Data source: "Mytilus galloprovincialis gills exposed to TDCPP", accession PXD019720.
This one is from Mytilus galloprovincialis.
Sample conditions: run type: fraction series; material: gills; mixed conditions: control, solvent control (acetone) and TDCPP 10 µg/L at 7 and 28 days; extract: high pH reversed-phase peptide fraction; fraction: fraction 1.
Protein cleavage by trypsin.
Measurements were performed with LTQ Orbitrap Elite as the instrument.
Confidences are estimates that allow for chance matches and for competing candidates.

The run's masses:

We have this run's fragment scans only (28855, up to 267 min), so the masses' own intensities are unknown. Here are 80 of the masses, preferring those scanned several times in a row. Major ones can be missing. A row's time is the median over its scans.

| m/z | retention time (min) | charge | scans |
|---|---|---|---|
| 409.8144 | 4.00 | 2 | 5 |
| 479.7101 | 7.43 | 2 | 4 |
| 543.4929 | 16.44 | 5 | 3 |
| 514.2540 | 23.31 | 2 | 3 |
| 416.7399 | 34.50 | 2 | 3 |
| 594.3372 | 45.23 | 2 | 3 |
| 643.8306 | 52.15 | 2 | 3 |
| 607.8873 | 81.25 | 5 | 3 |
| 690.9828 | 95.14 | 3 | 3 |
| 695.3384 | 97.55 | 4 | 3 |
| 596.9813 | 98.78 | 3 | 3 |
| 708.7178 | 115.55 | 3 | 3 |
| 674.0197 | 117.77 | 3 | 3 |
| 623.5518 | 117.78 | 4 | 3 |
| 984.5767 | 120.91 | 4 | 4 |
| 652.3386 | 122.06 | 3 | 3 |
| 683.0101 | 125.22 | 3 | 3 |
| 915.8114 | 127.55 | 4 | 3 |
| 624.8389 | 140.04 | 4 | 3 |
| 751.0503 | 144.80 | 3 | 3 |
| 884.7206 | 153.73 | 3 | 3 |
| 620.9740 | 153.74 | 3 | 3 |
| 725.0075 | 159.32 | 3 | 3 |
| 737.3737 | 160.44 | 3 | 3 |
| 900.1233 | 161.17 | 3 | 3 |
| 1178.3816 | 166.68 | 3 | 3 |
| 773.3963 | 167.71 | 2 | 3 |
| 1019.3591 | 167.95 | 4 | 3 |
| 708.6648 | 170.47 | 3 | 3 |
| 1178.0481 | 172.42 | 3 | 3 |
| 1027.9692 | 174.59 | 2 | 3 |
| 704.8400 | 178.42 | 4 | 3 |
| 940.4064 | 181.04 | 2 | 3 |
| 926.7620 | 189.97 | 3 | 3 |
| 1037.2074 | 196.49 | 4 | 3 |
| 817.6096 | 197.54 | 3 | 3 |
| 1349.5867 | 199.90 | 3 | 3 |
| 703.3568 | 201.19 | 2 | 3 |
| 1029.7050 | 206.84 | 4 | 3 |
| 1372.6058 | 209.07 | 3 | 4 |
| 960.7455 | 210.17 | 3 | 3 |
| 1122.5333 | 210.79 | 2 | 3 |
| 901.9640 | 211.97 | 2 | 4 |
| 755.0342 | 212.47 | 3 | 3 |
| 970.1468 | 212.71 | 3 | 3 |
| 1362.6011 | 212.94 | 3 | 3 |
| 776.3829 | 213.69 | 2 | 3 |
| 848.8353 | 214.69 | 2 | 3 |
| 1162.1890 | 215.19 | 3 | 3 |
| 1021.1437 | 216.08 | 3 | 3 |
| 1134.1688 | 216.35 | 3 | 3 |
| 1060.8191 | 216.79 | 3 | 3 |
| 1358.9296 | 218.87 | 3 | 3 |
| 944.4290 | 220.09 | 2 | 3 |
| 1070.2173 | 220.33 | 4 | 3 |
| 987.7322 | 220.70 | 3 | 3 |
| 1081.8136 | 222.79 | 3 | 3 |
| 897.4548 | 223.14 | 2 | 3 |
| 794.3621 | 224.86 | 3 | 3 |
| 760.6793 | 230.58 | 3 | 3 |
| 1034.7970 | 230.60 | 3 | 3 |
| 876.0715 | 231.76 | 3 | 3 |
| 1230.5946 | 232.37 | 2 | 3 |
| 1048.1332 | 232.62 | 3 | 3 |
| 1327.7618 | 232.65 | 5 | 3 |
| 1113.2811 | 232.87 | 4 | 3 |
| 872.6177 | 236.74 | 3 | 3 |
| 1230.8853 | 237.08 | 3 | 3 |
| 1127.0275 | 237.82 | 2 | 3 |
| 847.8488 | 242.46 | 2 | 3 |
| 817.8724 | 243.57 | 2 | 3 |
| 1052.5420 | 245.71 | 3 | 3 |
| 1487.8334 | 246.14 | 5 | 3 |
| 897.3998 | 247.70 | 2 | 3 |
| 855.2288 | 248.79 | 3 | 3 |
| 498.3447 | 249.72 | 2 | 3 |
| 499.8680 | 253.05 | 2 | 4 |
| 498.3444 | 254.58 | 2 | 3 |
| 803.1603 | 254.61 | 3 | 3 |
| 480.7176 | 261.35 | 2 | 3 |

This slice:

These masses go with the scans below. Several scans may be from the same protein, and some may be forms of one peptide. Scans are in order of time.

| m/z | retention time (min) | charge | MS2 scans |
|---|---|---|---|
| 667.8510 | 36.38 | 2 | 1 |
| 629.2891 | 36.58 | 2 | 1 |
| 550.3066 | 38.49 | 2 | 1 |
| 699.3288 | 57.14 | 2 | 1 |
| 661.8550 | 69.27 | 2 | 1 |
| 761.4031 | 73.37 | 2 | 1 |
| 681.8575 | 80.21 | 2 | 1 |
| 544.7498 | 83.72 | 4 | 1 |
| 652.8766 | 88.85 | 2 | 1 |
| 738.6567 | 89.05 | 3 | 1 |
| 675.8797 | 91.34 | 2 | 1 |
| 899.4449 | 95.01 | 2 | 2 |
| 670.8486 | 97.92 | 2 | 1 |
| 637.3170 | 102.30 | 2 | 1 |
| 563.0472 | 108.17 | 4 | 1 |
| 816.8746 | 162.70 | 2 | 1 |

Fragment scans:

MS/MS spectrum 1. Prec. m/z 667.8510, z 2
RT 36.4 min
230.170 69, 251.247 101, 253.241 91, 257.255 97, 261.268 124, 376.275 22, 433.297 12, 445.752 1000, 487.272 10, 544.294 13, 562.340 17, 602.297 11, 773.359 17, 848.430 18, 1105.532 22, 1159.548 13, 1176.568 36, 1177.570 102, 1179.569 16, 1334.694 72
Peptide candidates:
1. [+229.1629]-GAEGGGDEGK[+229.1629] [0.90]
Source protein: Peptidyl-prolyl cis-trans isomerase (MGAL_10B030179, A0A8B6GFX5)
What each peak is:
  230.170 intact tag
  376.275 y1+
  433.297 y2+
  487.272 b3+
  544.294 b4+
  562.340 y3+
  773.359 b7+
  848.430 y7+
  1334.694 precursor+

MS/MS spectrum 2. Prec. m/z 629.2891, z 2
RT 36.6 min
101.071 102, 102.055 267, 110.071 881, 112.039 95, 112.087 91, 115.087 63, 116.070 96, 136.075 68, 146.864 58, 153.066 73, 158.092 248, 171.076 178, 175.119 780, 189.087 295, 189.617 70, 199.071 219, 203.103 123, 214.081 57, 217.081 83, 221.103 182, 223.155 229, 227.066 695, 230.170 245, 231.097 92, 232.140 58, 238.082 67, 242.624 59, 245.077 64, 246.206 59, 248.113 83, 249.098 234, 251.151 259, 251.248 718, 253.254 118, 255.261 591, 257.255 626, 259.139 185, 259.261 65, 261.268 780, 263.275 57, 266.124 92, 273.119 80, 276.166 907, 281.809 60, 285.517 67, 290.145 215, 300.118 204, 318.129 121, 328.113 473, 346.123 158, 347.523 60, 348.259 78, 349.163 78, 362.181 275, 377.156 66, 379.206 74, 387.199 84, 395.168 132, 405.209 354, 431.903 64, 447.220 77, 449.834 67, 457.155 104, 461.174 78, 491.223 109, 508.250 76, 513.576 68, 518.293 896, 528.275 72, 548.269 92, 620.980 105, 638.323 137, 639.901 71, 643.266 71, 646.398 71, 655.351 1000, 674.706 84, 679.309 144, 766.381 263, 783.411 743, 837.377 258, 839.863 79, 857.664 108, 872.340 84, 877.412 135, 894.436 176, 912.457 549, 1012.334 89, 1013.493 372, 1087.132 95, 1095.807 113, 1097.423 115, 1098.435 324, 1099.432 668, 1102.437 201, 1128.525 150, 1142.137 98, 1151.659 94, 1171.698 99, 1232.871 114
Peptide candidates:
1. [+42.0106]-SDTEQHLETR [0.99]
Source protein: Uncharacterized protein (MGAL_10B087404, A0A8B6FSV1)
What each peak is:
  101.071 Imm-Q
  102.055 a1+
  110.071 Imm-H
  112.087 Imm-R-NH3
  158.092 y1-NH3+
  175.119 y1+
  203.103 internal-TE-CO
  217.081 a2+
  223.155 internal-HL-CO
  227.066 b2-H2O+
  231.097 internal-TE
  245.077 b2+
  251.151 internal-HL
  259.139 y2-NH3+
  266.124 internal-QH
  276.166 y2+
  318.129 a3+
  328.113 b3-H2O+
  346.123 b3+
  377.156 internal-EQH-H2O
  379.206 internal-QHL
  387.199 y3-H2O+
  395.168 internal-EQH
  405.209 y3+
  457.155 b4-H2O+
  508.250 internal-EQHL
  518.293 y4+
  638.323 y5-NH3+
  655.351 y5+
  766.381 y6-NH3+
  783.411 y6+
  894.436 y7-H2O+
  912.457 y7+
  1013.493 y8+
  1128.525 y9+

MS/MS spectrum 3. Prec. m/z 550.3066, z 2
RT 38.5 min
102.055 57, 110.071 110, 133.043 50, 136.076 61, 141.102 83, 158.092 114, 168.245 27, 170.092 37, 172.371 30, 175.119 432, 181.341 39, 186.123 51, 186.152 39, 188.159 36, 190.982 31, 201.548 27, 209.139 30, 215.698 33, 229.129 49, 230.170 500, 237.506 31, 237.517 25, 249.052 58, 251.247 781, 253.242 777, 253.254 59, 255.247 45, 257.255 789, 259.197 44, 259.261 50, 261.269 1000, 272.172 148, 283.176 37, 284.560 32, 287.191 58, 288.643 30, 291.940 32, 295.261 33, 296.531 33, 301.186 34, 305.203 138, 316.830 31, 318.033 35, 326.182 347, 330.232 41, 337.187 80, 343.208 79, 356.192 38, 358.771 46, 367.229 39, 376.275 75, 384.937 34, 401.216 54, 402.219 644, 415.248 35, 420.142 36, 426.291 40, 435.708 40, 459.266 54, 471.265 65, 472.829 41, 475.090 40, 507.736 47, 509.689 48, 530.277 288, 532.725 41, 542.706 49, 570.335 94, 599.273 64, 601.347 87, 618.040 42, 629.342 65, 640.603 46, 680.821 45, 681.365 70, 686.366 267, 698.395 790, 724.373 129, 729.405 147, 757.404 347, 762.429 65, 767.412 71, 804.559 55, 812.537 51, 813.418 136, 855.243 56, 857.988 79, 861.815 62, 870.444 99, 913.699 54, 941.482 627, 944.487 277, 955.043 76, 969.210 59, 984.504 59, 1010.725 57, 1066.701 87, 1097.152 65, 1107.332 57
Peptide candidates:
1. [+229.1629]-GN[+0.9840]QVGAPAR [0.99]
Source protein: Calponin-homology (CH) domain-containing protein (MGAL_10B092334B, A0A8B6CDM1)
What each peak is:
  158.092 y1-NH3+
  175.119 y1+
  229.129 y2-NH3+
  230.170 intact tag
  259.197 a1+
  287.191 b1+
  326.182 y3-NH3+
  343.208 y3+
  356.192 internal-QVGA
  402.219 b2+
  471.265 y5+
  530.277 b3+
  570.335 y6+
  601.347 a4+
  629.342 b4+
  681.365 y7-NH3+
  686.366 b5+
  698.395 y7+
  729.405 a6+
  757.404 b6+
  813.418 y8+

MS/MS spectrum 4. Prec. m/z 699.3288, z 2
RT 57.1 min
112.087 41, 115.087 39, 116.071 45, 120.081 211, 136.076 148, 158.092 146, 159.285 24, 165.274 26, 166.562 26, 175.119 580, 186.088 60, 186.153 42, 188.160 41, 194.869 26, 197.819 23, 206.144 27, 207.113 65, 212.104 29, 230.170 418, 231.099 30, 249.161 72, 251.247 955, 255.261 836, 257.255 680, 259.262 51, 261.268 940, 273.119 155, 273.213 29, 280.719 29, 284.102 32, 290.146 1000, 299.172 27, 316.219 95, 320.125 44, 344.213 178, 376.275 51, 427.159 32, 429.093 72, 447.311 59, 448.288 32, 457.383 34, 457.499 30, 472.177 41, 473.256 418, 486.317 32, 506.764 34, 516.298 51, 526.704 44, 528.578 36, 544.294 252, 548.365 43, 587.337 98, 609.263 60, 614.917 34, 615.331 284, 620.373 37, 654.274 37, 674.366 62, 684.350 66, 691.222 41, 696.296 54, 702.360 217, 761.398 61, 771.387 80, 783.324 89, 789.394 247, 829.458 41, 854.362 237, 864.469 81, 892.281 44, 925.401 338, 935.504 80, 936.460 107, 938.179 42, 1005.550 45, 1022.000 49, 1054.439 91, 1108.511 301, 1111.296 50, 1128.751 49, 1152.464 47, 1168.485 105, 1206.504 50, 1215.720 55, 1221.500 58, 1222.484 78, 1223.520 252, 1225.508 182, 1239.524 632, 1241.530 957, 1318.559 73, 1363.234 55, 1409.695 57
Peptide candidates:
1. [+229.1629]-NEAASSFGDDR [0.99]
Source protein: Propionyl-CoA carboxylase alpha chain, mitochondrial (MGAL_10B025747, A0A8B6EHM7)
What each peak is:
  112.087 Imm-R-NH3
  120.081 Imm-F
  158.092 y1-NH3+
  175.119 y1+
  230.170 intact tag
  273.119 y2-NH3+
  290.146 y2+
  316.219 a1+
  320.125 internal-FGD
  344.213 b1+
  473.256 b2+
  516.298 a3+
  544.294 b3+
  587.337 a4+
  609.263 y5+
  615.331 b4+
  674.366 a5+
  684.350 b5-H2O+
  696.296 y6+
  702.360 b5+
  761.398 a6+
  771.387 b6-H2O+
  783.324 y7+
  789.394 b6+
  854.362 y8+
  925.401 y9+
  936.460 b7+
  1054.439 y10+
  1108.511 b9+
  1206.504 b10-NH3+

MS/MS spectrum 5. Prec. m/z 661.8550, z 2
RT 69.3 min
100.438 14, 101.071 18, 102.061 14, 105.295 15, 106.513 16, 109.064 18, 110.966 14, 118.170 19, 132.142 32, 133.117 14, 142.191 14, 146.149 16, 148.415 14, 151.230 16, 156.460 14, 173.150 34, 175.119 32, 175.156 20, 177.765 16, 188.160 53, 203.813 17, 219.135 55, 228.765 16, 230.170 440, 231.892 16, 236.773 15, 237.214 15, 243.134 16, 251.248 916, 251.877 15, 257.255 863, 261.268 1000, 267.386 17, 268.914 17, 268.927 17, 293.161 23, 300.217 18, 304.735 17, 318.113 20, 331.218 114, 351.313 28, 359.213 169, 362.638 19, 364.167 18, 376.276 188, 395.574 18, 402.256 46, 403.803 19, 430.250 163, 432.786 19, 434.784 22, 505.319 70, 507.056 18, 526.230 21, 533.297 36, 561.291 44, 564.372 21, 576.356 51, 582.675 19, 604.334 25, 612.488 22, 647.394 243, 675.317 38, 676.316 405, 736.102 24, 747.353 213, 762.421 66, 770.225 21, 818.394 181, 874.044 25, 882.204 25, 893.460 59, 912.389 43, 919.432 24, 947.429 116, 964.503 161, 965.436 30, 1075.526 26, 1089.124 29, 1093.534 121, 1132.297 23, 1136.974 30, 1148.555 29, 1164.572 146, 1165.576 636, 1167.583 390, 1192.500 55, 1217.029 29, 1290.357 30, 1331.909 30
Peptide candidates:
1. [+229.1629]-EAMDAAEK[+229.1629] [0.99]
Source protein: Calponin-homology (CH) domain-containing protein (MGAL_10B092334B, A0A8B6CDM1)
What each peak is:
  230.170 intact tag
  318.113 internal-AMD
  331.218 a1+
  359.213 b1+
  376.276 y1+
  402.256 a2+
  430.250 b2+
  505.319 y2+
  533.297 a3+
  561.291 b3+
  576.356 y3+
  647.394 y4+
  676.316 b4+
  747.353 b5+
  762.421 y5+
  818.394 b6+
  893.460 y6+
  947.429 b7+
  964.503 y7+

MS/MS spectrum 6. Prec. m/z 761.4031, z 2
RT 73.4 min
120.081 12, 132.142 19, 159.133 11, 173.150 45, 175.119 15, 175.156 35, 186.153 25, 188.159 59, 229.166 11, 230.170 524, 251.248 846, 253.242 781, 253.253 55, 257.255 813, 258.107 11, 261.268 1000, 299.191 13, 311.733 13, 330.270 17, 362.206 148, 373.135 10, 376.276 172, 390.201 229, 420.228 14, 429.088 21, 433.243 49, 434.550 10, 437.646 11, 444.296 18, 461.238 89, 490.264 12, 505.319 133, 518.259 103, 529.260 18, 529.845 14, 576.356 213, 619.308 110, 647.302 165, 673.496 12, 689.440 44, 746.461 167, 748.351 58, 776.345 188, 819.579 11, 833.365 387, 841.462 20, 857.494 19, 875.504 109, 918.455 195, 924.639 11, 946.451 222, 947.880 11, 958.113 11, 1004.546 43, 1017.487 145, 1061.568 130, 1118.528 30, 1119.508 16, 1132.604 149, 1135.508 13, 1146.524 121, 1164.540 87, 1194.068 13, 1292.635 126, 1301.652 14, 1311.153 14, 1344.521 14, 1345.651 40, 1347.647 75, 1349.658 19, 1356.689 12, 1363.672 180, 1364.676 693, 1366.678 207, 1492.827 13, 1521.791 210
Peptide candidates:
1. [+229.1629]-C[+57.0215]AGEEGIAEK[+229.1629] [0.99]
Source protein: phosphoenolpyruvate carboxykinase (GTP) (MGAL_10B018446, A0A8B6CG53)
What each peak is:
  230.170 intact tag
  258.107 internal-AGE
  362.206 a1+
  373.135 internal-GEEG
  376.276 y1+
  390.201 b1+
  433.243 a2+
  461.238 b2+
  490.264 a3+
  505.319 y2+
  518.259 b3+
  576.356 y3+
  619.308 a4+
  647.302 b4+
  689.440 y4+
  746.461 y5+
  748.351 a5+
  776.345 b5+
  833.365 b6+
  857.494 y6-H2O+
  875.504 y6+
  918.455 a7+
  946.451 b7+
  1004.546 y7+
  1017.487 b8+
  1061.568 y8+
  1118.528 a9+
  1132.604 y9+
  1146.524 b9+
  1521.791 precursor+

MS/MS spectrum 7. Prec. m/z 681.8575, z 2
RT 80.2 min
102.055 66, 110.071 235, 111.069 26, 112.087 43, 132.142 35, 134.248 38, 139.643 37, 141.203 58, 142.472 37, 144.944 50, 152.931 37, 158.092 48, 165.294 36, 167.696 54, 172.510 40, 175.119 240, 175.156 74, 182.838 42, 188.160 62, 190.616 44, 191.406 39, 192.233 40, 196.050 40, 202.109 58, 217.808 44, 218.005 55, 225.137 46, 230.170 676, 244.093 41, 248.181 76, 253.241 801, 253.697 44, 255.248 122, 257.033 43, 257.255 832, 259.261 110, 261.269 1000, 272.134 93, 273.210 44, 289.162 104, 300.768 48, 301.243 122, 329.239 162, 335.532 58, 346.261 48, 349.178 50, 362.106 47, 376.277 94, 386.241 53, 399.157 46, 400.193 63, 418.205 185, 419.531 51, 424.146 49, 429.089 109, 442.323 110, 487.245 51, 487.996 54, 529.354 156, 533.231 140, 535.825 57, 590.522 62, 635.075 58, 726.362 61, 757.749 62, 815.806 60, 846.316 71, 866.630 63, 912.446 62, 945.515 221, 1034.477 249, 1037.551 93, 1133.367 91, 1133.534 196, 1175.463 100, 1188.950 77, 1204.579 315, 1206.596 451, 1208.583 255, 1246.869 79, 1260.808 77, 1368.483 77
Peptide candidates:
1. [+229.1629]-VISVSDDENR [0.99]
Source protein: 5'-3' exoribonuclease 1 (MGAL_10B011686, A0A8B6FU85)
What each peak is:
  102.055 Imm-E
  112.087 Imm-R-NH3
  158.092 y1-NH3+
  175.119 y1+
  230.170 intact tag
  272.134 y2-NH3+
  289.162 y2+
  301.243 a1+
  329.239 b1+
  400.193 y3-H2O+
  418.205 y3+
  442.323 b2+
  529.354 b3+
  533.231 y4+
  945.515 b7+
  1034.477 y9+

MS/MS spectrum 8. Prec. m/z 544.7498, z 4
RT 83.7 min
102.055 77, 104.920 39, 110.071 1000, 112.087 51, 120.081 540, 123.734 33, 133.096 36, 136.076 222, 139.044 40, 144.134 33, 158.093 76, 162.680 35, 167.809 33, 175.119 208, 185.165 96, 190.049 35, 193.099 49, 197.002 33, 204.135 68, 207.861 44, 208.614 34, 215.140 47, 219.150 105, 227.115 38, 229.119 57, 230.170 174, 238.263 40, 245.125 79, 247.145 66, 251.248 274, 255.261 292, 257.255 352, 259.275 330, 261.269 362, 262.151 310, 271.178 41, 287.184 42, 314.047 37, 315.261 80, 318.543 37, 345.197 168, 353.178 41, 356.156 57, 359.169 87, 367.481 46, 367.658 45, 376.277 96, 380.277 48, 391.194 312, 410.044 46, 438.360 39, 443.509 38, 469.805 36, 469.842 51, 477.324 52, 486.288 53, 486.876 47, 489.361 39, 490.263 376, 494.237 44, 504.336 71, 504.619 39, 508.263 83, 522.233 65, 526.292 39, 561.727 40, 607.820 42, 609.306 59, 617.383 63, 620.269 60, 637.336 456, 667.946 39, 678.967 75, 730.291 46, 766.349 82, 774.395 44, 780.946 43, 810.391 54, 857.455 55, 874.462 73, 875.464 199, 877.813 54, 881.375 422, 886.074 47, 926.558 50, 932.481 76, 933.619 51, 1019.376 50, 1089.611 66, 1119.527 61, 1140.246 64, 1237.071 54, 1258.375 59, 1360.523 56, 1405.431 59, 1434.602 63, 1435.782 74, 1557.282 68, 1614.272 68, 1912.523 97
Peptide candidates:
1. [+229.1629]-DYEEDSRDYHFVESR [0.99]
Source protein: Disks large protein 1 (MGAL_10B041582, A0A8B6ENN7)
What each peak is:
  102.055 Imm-E
  110.071 Imm-H
  112.087 Imm-R-NH3
  120.081 Imm-F
  136.076 Imm-Y
  158.093 y1-NH3+
  175.119 y1+
  219.150 internal-FV-CO
  229.119 internal-VE
  230.170 intact tag
  245.125 y2-NH3+
  247.145 internal-FV
  262.151 y2+
  345.197 b1+
  359.169 internal-DSR
  391.194 y3+
  490.263 y4+
  508.263 b2+
  522.233 internal-SRDY
  609.306 a3+
  620.269 b8++
  637.336 y5+
  766.349 b4+
  774.395 y6+
  881.375 b5+

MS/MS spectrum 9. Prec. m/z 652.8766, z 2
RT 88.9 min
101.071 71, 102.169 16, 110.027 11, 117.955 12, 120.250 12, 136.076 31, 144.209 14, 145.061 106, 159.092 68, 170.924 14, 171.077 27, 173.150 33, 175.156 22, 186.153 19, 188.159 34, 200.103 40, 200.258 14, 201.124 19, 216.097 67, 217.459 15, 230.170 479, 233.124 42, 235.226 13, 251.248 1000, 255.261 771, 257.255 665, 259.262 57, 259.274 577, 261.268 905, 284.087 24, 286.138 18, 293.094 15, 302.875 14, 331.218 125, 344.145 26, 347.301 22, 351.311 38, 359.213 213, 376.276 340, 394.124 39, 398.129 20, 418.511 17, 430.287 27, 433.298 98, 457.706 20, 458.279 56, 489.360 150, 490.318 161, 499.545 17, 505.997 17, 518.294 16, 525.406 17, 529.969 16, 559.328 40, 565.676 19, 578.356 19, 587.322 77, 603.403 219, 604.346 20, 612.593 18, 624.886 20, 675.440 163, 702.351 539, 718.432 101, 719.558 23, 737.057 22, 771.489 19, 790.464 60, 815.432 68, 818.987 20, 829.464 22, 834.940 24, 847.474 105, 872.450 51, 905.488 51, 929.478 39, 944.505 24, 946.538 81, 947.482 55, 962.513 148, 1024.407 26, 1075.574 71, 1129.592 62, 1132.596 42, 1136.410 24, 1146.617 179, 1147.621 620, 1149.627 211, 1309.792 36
Peptide candidates:
1. [+229.1629]-EVEDLGGK[+229.1629] [0.99]
Source protein: Hydroxysteroid dehydrogenase-like protein 2 (MGAL_10B011465, A0A8B6BVE0)
What each peak is:
  230.170 intact tag
  286.138 internal-DLG
  331.218 a1+
  344.145 internal-VED
  359.213 b1+
  376.276 y1+
  430.287 a2+
  433.298 y2+
  458.279 b2+
  490.318 y3+
  559.328 a3+
  587.322 b3+
  603.403 y4+
  702.351 b4+
  718.432 y5+
  815.432 b5+
  829.464 y6-H2O+
  847.474 y6+
  872.450 b6+
  929.478 b7+
  946.538 y7+

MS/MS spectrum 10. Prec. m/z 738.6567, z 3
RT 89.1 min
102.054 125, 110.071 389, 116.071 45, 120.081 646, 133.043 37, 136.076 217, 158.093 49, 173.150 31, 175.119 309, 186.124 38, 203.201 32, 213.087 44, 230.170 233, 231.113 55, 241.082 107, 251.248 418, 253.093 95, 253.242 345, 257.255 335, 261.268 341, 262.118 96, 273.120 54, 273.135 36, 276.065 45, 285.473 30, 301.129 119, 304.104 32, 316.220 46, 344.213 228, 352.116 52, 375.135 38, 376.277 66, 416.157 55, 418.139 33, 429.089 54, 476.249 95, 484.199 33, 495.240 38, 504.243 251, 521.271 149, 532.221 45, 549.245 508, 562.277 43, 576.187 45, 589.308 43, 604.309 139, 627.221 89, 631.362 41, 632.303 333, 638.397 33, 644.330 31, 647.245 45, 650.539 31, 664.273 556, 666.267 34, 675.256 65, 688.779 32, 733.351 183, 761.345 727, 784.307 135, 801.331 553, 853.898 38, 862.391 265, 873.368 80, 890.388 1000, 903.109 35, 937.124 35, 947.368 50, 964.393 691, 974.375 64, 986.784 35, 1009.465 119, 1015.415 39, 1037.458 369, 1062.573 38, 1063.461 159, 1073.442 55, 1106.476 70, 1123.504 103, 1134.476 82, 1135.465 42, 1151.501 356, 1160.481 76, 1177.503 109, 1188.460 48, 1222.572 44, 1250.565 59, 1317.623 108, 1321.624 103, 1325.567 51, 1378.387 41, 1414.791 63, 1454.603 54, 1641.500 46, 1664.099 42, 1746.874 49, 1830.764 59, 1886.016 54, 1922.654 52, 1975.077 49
Peptide candidates:
1. [+229.1629]-NC[+57.0215]QEEFNVYHDC[+57.0215]VDR [0.99]
Source protein: NADH dehydrogenase (Ubiquinone) 1 alpha subcomplex subunit 8 (MGAL_10B040702, A0A8B6DFL9)
What each peak is:
  102.054 Imm-E
  110.071 Imm-H
  120.081 Imm-F
  133.043 Imm-C(cam)
  136.076 Imm-Y
  158.093 y1-NH3+
  175.119 y1+
  230.170 intact tag
  253.093 internal-HD
  262.118 internal-FN
  273.120 y2-NH3+
  273.135 internal-YH-CO
  276.065 internal-DC[+57.0215]
  301.129 internal-YH
  316.220 a1+
  344.213 b1+
  375.135 internal-DC[+57.0215]V
  416.157 internal-YHD
  418.139 internal-C[+57.0215]QE
  476.249 a2+
  504.243 b2+
  532.221 y4-NH3+
  549.245 y4+
  576.187 internal-YHDC[+57.0215]
  604.309 a3+
  632.303 b3+
  647.245 y5-NH3+
  664.273 y5+
  733.351 a4+
  761.345 b4+
  784.307 y6-NH3+
  801.331 y6+
  862.391 a5+
  873.368 b5-NH3+
  890.388 b5+
  947.368 y7-NH3+
  964.393 y7+
  1009.465 a6+
  1037.458 b6+
  1063.461 y8+
  1123.504 a7+
  1134.476 b7-NH3+
  1151.501 b7+
  1160.481 y9-NH3+
  1177.503 y9+
  1222.572 a8+
  1250.565 b8+

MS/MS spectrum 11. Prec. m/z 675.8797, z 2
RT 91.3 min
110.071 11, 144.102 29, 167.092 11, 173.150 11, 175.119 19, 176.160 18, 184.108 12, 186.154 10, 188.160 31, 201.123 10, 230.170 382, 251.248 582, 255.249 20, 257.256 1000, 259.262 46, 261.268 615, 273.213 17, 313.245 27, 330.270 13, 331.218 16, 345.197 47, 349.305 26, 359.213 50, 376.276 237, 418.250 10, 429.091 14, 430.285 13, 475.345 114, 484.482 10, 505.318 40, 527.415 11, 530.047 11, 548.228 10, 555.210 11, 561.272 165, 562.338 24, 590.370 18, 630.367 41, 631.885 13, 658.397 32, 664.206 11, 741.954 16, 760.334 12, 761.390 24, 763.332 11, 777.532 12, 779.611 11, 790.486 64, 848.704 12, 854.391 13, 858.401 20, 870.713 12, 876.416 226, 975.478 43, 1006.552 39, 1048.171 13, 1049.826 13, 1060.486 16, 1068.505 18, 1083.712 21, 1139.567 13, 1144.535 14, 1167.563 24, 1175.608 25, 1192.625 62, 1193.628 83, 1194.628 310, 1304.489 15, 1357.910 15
Peptide candidates:
1. [+229.1629]-DTDLSDVK[+229.1629] [0.45]
Source protein: Uncharacterized protein (MGAL_10B066985, A0A8B6FV59), if the peptide is right
What each peak is:
  230.170 intact tag
  345.197 b1+
  376.276 y1+
  418.250 a2+
  475.345 y2+
  561.272 b3+
  590.370 y3+
  761.390 b5+
  790.486 y5+
  858.401 b6-H2O+
  876.416 b6+
  975.478 b7+
  1006.552 y7+

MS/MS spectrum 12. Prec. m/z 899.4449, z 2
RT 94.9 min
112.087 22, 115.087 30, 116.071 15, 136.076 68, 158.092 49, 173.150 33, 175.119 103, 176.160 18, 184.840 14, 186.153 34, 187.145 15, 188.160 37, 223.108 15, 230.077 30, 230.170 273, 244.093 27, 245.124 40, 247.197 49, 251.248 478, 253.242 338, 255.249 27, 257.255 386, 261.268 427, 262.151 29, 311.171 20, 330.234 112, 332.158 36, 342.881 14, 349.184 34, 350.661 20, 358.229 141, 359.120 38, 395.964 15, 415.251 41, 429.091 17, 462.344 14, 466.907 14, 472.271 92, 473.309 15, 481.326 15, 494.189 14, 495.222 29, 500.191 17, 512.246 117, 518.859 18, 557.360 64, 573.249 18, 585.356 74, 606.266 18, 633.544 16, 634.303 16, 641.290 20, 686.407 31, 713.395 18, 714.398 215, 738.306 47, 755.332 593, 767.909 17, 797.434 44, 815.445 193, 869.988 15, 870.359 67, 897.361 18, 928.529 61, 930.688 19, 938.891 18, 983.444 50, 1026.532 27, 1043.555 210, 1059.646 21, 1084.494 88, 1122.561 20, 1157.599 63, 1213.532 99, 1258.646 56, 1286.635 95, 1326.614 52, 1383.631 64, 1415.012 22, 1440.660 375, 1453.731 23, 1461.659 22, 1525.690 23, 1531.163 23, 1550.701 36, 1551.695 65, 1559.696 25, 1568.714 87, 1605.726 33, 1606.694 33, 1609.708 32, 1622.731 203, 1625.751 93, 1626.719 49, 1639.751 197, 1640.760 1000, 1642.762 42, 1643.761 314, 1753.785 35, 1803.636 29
Peptide candidates:
1. [+229.1629]-QGGIETIDNEYSSR [0.99]
Source protein: Heat shock 70kDa protein 4 (MGAL_10B001456, A0A8B6HQH7)
What each peak is:
  112.087 Imm-R-NH3
  136.076 Imm-Y
  158.092 y1-NH3+
  175.119 y1+
  230.170 intact tag
  245.124 y2-NH3+
  262.151 y2+
  330.234 a1+
  332.158 y3-NH3+
  349.184 y3+
  358.229 b1+
  359.120 internal-DNE
  415.251 b2+
  472.271 b3+
  494.189 internal-NEYS
  495.222 y4-NH3+
  512.246 y4+
  557.360 a4+
  585.356 b4+
  641.290 y5+
  686.407 a5+
  714.398 b5+
  738.306 y6-NH3+
  755.332 y6+
  797.434 b6-H2O+
  815.445 b6+
  870.359 y7+
  928.529 b7+
  983.444 y8+
  1026.532 b8-NH3+
  1043.555 b8+
  1084.494 y9+
  1157.599 b9+
  1213.532 y10+
  1258.646 a10+
  1286.635 b10+
  1326.614 y11+
  1383.631 y12+
  1440.660 y13+

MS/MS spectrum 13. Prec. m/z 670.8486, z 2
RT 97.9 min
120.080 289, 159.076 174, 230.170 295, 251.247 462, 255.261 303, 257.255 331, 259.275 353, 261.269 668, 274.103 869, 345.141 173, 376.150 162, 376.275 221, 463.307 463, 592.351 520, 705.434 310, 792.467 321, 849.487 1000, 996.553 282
Peptide candidates:
1. TGDAFGSLESK[+229.1629] [0.99]
Source protein: Uncharacterized protein (MGAL_10B003980, A0A8B6EQN5)
What each peak is:
  120.080 Imm-F
  159.076 b2+
  230.170 intact tag
  274.103 b3+
  345.141 b4+
  376.275 y1+
  463.307 y2+
  592.351 y3+
  705.434 y4+
  792.467 y5+
  849.487 y6+
  996.553 y7+

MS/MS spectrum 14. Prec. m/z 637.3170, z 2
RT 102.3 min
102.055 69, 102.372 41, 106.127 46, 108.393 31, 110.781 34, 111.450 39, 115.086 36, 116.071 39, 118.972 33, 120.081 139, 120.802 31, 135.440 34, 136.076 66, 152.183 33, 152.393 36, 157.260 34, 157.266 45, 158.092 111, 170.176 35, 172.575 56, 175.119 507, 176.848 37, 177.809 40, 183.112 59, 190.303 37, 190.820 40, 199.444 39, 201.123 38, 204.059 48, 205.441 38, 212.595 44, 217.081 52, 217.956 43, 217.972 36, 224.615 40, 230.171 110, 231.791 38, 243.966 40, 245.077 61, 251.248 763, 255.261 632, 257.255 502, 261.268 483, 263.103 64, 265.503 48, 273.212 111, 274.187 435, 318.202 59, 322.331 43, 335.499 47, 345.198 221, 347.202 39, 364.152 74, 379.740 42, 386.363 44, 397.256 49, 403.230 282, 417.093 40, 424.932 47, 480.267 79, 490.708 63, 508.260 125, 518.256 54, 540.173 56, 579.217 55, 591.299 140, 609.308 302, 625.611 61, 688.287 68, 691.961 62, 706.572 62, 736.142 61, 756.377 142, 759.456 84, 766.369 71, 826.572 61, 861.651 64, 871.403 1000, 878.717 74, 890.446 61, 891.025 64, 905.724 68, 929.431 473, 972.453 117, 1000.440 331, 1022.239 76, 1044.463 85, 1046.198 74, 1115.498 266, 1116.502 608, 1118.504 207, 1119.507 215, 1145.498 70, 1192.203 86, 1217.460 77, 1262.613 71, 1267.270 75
Peptide candidates:
1. [+229.1629]-DYTFDEVR [0.99]
Source protein: Elongation factor 1 alpha-like protein (MGAL_10B005980, A0A8B6H473)
What each peak is:
  102.055 Imm-E
  120.081 Imm-F
  136.076 Imm-Y
  158.092 y1-NH3+
  175.119 y1+
  230.171 intact tag
  274.187 y2+
  345.198 b1+
  364.152 internal-TFD
  403.230 y3+
  480.267 a2+
  508.260 b2+
  518.256 y4+
  591.299 b3-H2O+
  609.308 b3+
  756.377 b4+
  766.369 y6+
  871.403 b5+
  929.431 y7+
  972.453 a6+
  1000.440 b6+

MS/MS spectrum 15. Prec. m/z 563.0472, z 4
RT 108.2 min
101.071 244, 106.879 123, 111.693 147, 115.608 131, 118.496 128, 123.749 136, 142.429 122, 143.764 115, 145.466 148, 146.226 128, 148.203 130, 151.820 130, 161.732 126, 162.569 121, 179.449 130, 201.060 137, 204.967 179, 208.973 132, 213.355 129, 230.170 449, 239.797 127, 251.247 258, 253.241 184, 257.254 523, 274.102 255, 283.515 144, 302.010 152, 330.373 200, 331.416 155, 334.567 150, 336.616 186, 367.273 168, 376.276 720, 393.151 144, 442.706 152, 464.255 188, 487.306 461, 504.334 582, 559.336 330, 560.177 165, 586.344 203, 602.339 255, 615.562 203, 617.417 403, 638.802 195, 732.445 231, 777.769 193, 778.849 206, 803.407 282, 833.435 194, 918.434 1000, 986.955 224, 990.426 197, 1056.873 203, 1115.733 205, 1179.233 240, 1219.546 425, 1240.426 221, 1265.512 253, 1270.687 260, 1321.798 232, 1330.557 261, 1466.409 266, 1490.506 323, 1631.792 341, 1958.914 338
Peptide candidates:
1. SNK[+229.1629]EDDVSDAVQDIQK[+229.1629] [0.99]
Source protein: Uncharacterized protein (MGAL_10B004155, A0A8B6H9Y8)
What each peak is:
  101.071 Imm-Q
  230.170 intact tag
  274.102 internal-SDA
  376.276 y1+
  487.306 y2-NH3+
  504.334 y2+
  559.336 b3+
  617.417 y3+
  732.445 y4+
  803.407 b5+
  918.434 b6+
  1219.546 b9+

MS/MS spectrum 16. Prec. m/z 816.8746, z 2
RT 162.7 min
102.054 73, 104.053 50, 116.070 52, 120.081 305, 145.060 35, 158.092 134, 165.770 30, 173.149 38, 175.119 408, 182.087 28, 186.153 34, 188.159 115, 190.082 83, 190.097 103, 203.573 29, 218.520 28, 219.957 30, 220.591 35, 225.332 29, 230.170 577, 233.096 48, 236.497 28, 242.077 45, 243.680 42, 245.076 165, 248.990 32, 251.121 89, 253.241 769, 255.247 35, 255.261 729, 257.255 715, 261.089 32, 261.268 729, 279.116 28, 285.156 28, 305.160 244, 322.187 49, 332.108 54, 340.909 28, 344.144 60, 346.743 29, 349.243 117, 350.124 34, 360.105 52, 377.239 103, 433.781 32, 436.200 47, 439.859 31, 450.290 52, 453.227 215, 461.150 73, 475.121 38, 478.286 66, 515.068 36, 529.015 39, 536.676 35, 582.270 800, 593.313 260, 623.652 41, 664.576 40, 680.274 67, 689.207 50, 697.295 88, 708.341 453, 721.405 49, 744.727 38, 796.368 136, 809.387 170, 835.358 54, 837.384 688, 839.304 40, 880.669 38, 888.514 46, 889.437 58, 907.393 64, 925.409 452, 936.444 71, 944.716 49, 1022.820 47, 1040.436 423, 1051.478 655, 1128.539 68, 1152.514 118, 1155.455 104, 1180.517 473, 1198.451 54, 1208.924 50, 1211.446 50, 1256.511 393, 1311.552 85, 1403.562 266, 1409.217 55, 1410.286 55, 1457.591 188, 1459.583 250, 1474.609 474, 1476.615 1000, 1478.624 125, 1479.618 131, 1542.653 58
Peptide candidates:
1. [+229.1629]-FTDDEVDEMFR [0.99]
Source protein: Myosin regulatory light chain 12 (MGAL_10B075508, A0A8B6H870)
What each peak is:
  102.054 Imm-E
  104.053 Imm-M
  120.081 Imm-F
  158.092 y1-NH3+
  175.119 y1+
  230.170 intact tag
  233.096 internal-EM-CO
  245.076 internal-DE
  251.121 internal-MF-CO
  261.089 internal-EM
  279.116 internal-MF
  305.160 y2-NH3+
  322.187 y2+
  332.108 internal-TDD
  344.144 internal-DEV
  349.243 a1+
  360.105 internal-DDE
  377.239 b1+
  436.200 y3-NH3+
  450.290 a2+
  453.227 y3+
  461.150 internal-TDDE
  478.286 b2+
  582.270 y4+
  593.313 b3+
  680.274 y5-NH3+
  697.295 y5+
  708.341 b4+
  796.368 y6+
  809.387 a5+
  837.384 b5+
  907.393 y7-H2O+
  925.409 y7+
  936.444 b6+
  1040.436 y8+
  1051.478 b7+
  1155.455 y9+
  1180.517 b8+
  1256.511 y10+
  1311.552 b9+

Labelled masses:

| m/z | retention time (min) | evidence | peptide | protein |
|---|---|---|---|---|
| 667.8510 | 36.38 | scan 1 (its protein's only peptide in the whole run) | [+229.1629]-GAEGGGDEGK[+229.1629] | Peptidyl-prolyl cis-trans isomerase (A0A8B6GFX5) (rests on one peptide) |
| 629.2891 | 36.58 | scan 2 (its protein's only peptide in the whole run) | [+42.0106]-SDTEQHLETR | Uncharacterized protein (A0A8B6FSV1) (rests on one peptide) |
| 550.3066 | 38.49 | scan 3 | [+229.1629]-GN[+0.9840]QVGAPAR | Calponin-homology (CH) domain-containing protein (A0A8B6CDM1) |
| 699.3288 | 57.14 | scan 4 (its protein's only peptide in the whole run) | [+229.1629]-NEAASSFGDDR | Propionyl-CoA carboxylase alpha chain, mitochondrial (A0A8B6EHM7) (rests on one peptide) |
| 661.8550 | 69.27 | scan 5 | [+229.1629]-EAMDAAEK[+229.1629] | Calponin-homology (CH) domain-containing protein (A0A8B6CDM1) |
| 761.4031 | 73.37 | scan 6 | [+229.1629]-C[+57.0215]AGEEGIAEK[+229.1629] | phosphoenolpyruvate carboxykinase (GTP) (A0A8B6CG53) |
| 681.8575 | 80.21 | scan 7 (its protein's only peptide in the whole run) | [+229.1629]-VISVSDDENR | 5'-3' exoribonuclease 1 (A0A8B6FU85) (rests on one peptide) |
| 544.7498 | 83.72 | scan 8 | [+229.1629]-DYEEDSRDYHFVESR | Disks large protein 1 (A0A8B6ENN7) |
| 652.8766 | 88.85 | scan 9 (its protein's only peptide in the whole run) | [+229.1629]-EVEDLGGK[+229.1629] | Hydroxysteroid dehydrogenase-like protein 2 (A0A8B6BVE0) (rests on one peptide) |
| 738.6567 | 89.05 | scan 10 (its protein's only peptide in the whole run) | [+229.1629]-NC[+57.0215]QEEFNVYHDC[+57.0215]VDR | NADH dehydrogenase (Ubiquinone) 1 alpha subcomplex subunit 8 (A0A8B6DFL9) (rests on one peptide) |
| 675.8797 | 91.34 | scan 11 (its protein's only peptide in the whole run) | [+229.1629]-DTDLSDVK[+229.1629] (only a guess) | Uncharacterized protein (A0A8B6FV59), if the peptide is right (rests on one peptide) |
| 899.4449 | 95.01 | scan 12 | [+229.1629]-QGGIETIDNEYSSR | Heat shock 70kDa protein 4 (A0A8B6HQH7) |
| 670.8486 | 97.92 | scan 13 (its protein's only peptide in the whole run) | TGDAFGSLESK[+229.1629] | Uncharacterized protein (A0A8B6EQN5) (rests on one peptide) |
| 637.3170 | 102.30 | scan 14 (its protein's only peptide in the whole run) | [+229.1629]-DYTFDEVR | Elongation factor 1 alpha-like protein (A0A8B6H473) (rests on one peptide) |
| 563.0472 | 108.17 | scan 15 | SNK[+229.1629]EDDVSDAVQDIQK[+229.1629] | Uncharacterized protein (A0A8B6H9Y8) |
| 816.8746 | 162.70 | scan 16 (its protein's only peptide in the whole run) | [+229.1629]-FTDDEVDEMFR | Myosin regulatory light chain 12 (A0A8B6H870) (rests on one peptide) |

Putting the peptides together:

- Scans 3 and 5: 2 peptides of Calponin-homology (CH) domain-containing protein (MGAL_10B092334B, A0A8B6CDM1). These scans cover residues 77-84 and 145-153 of its 2730 residues.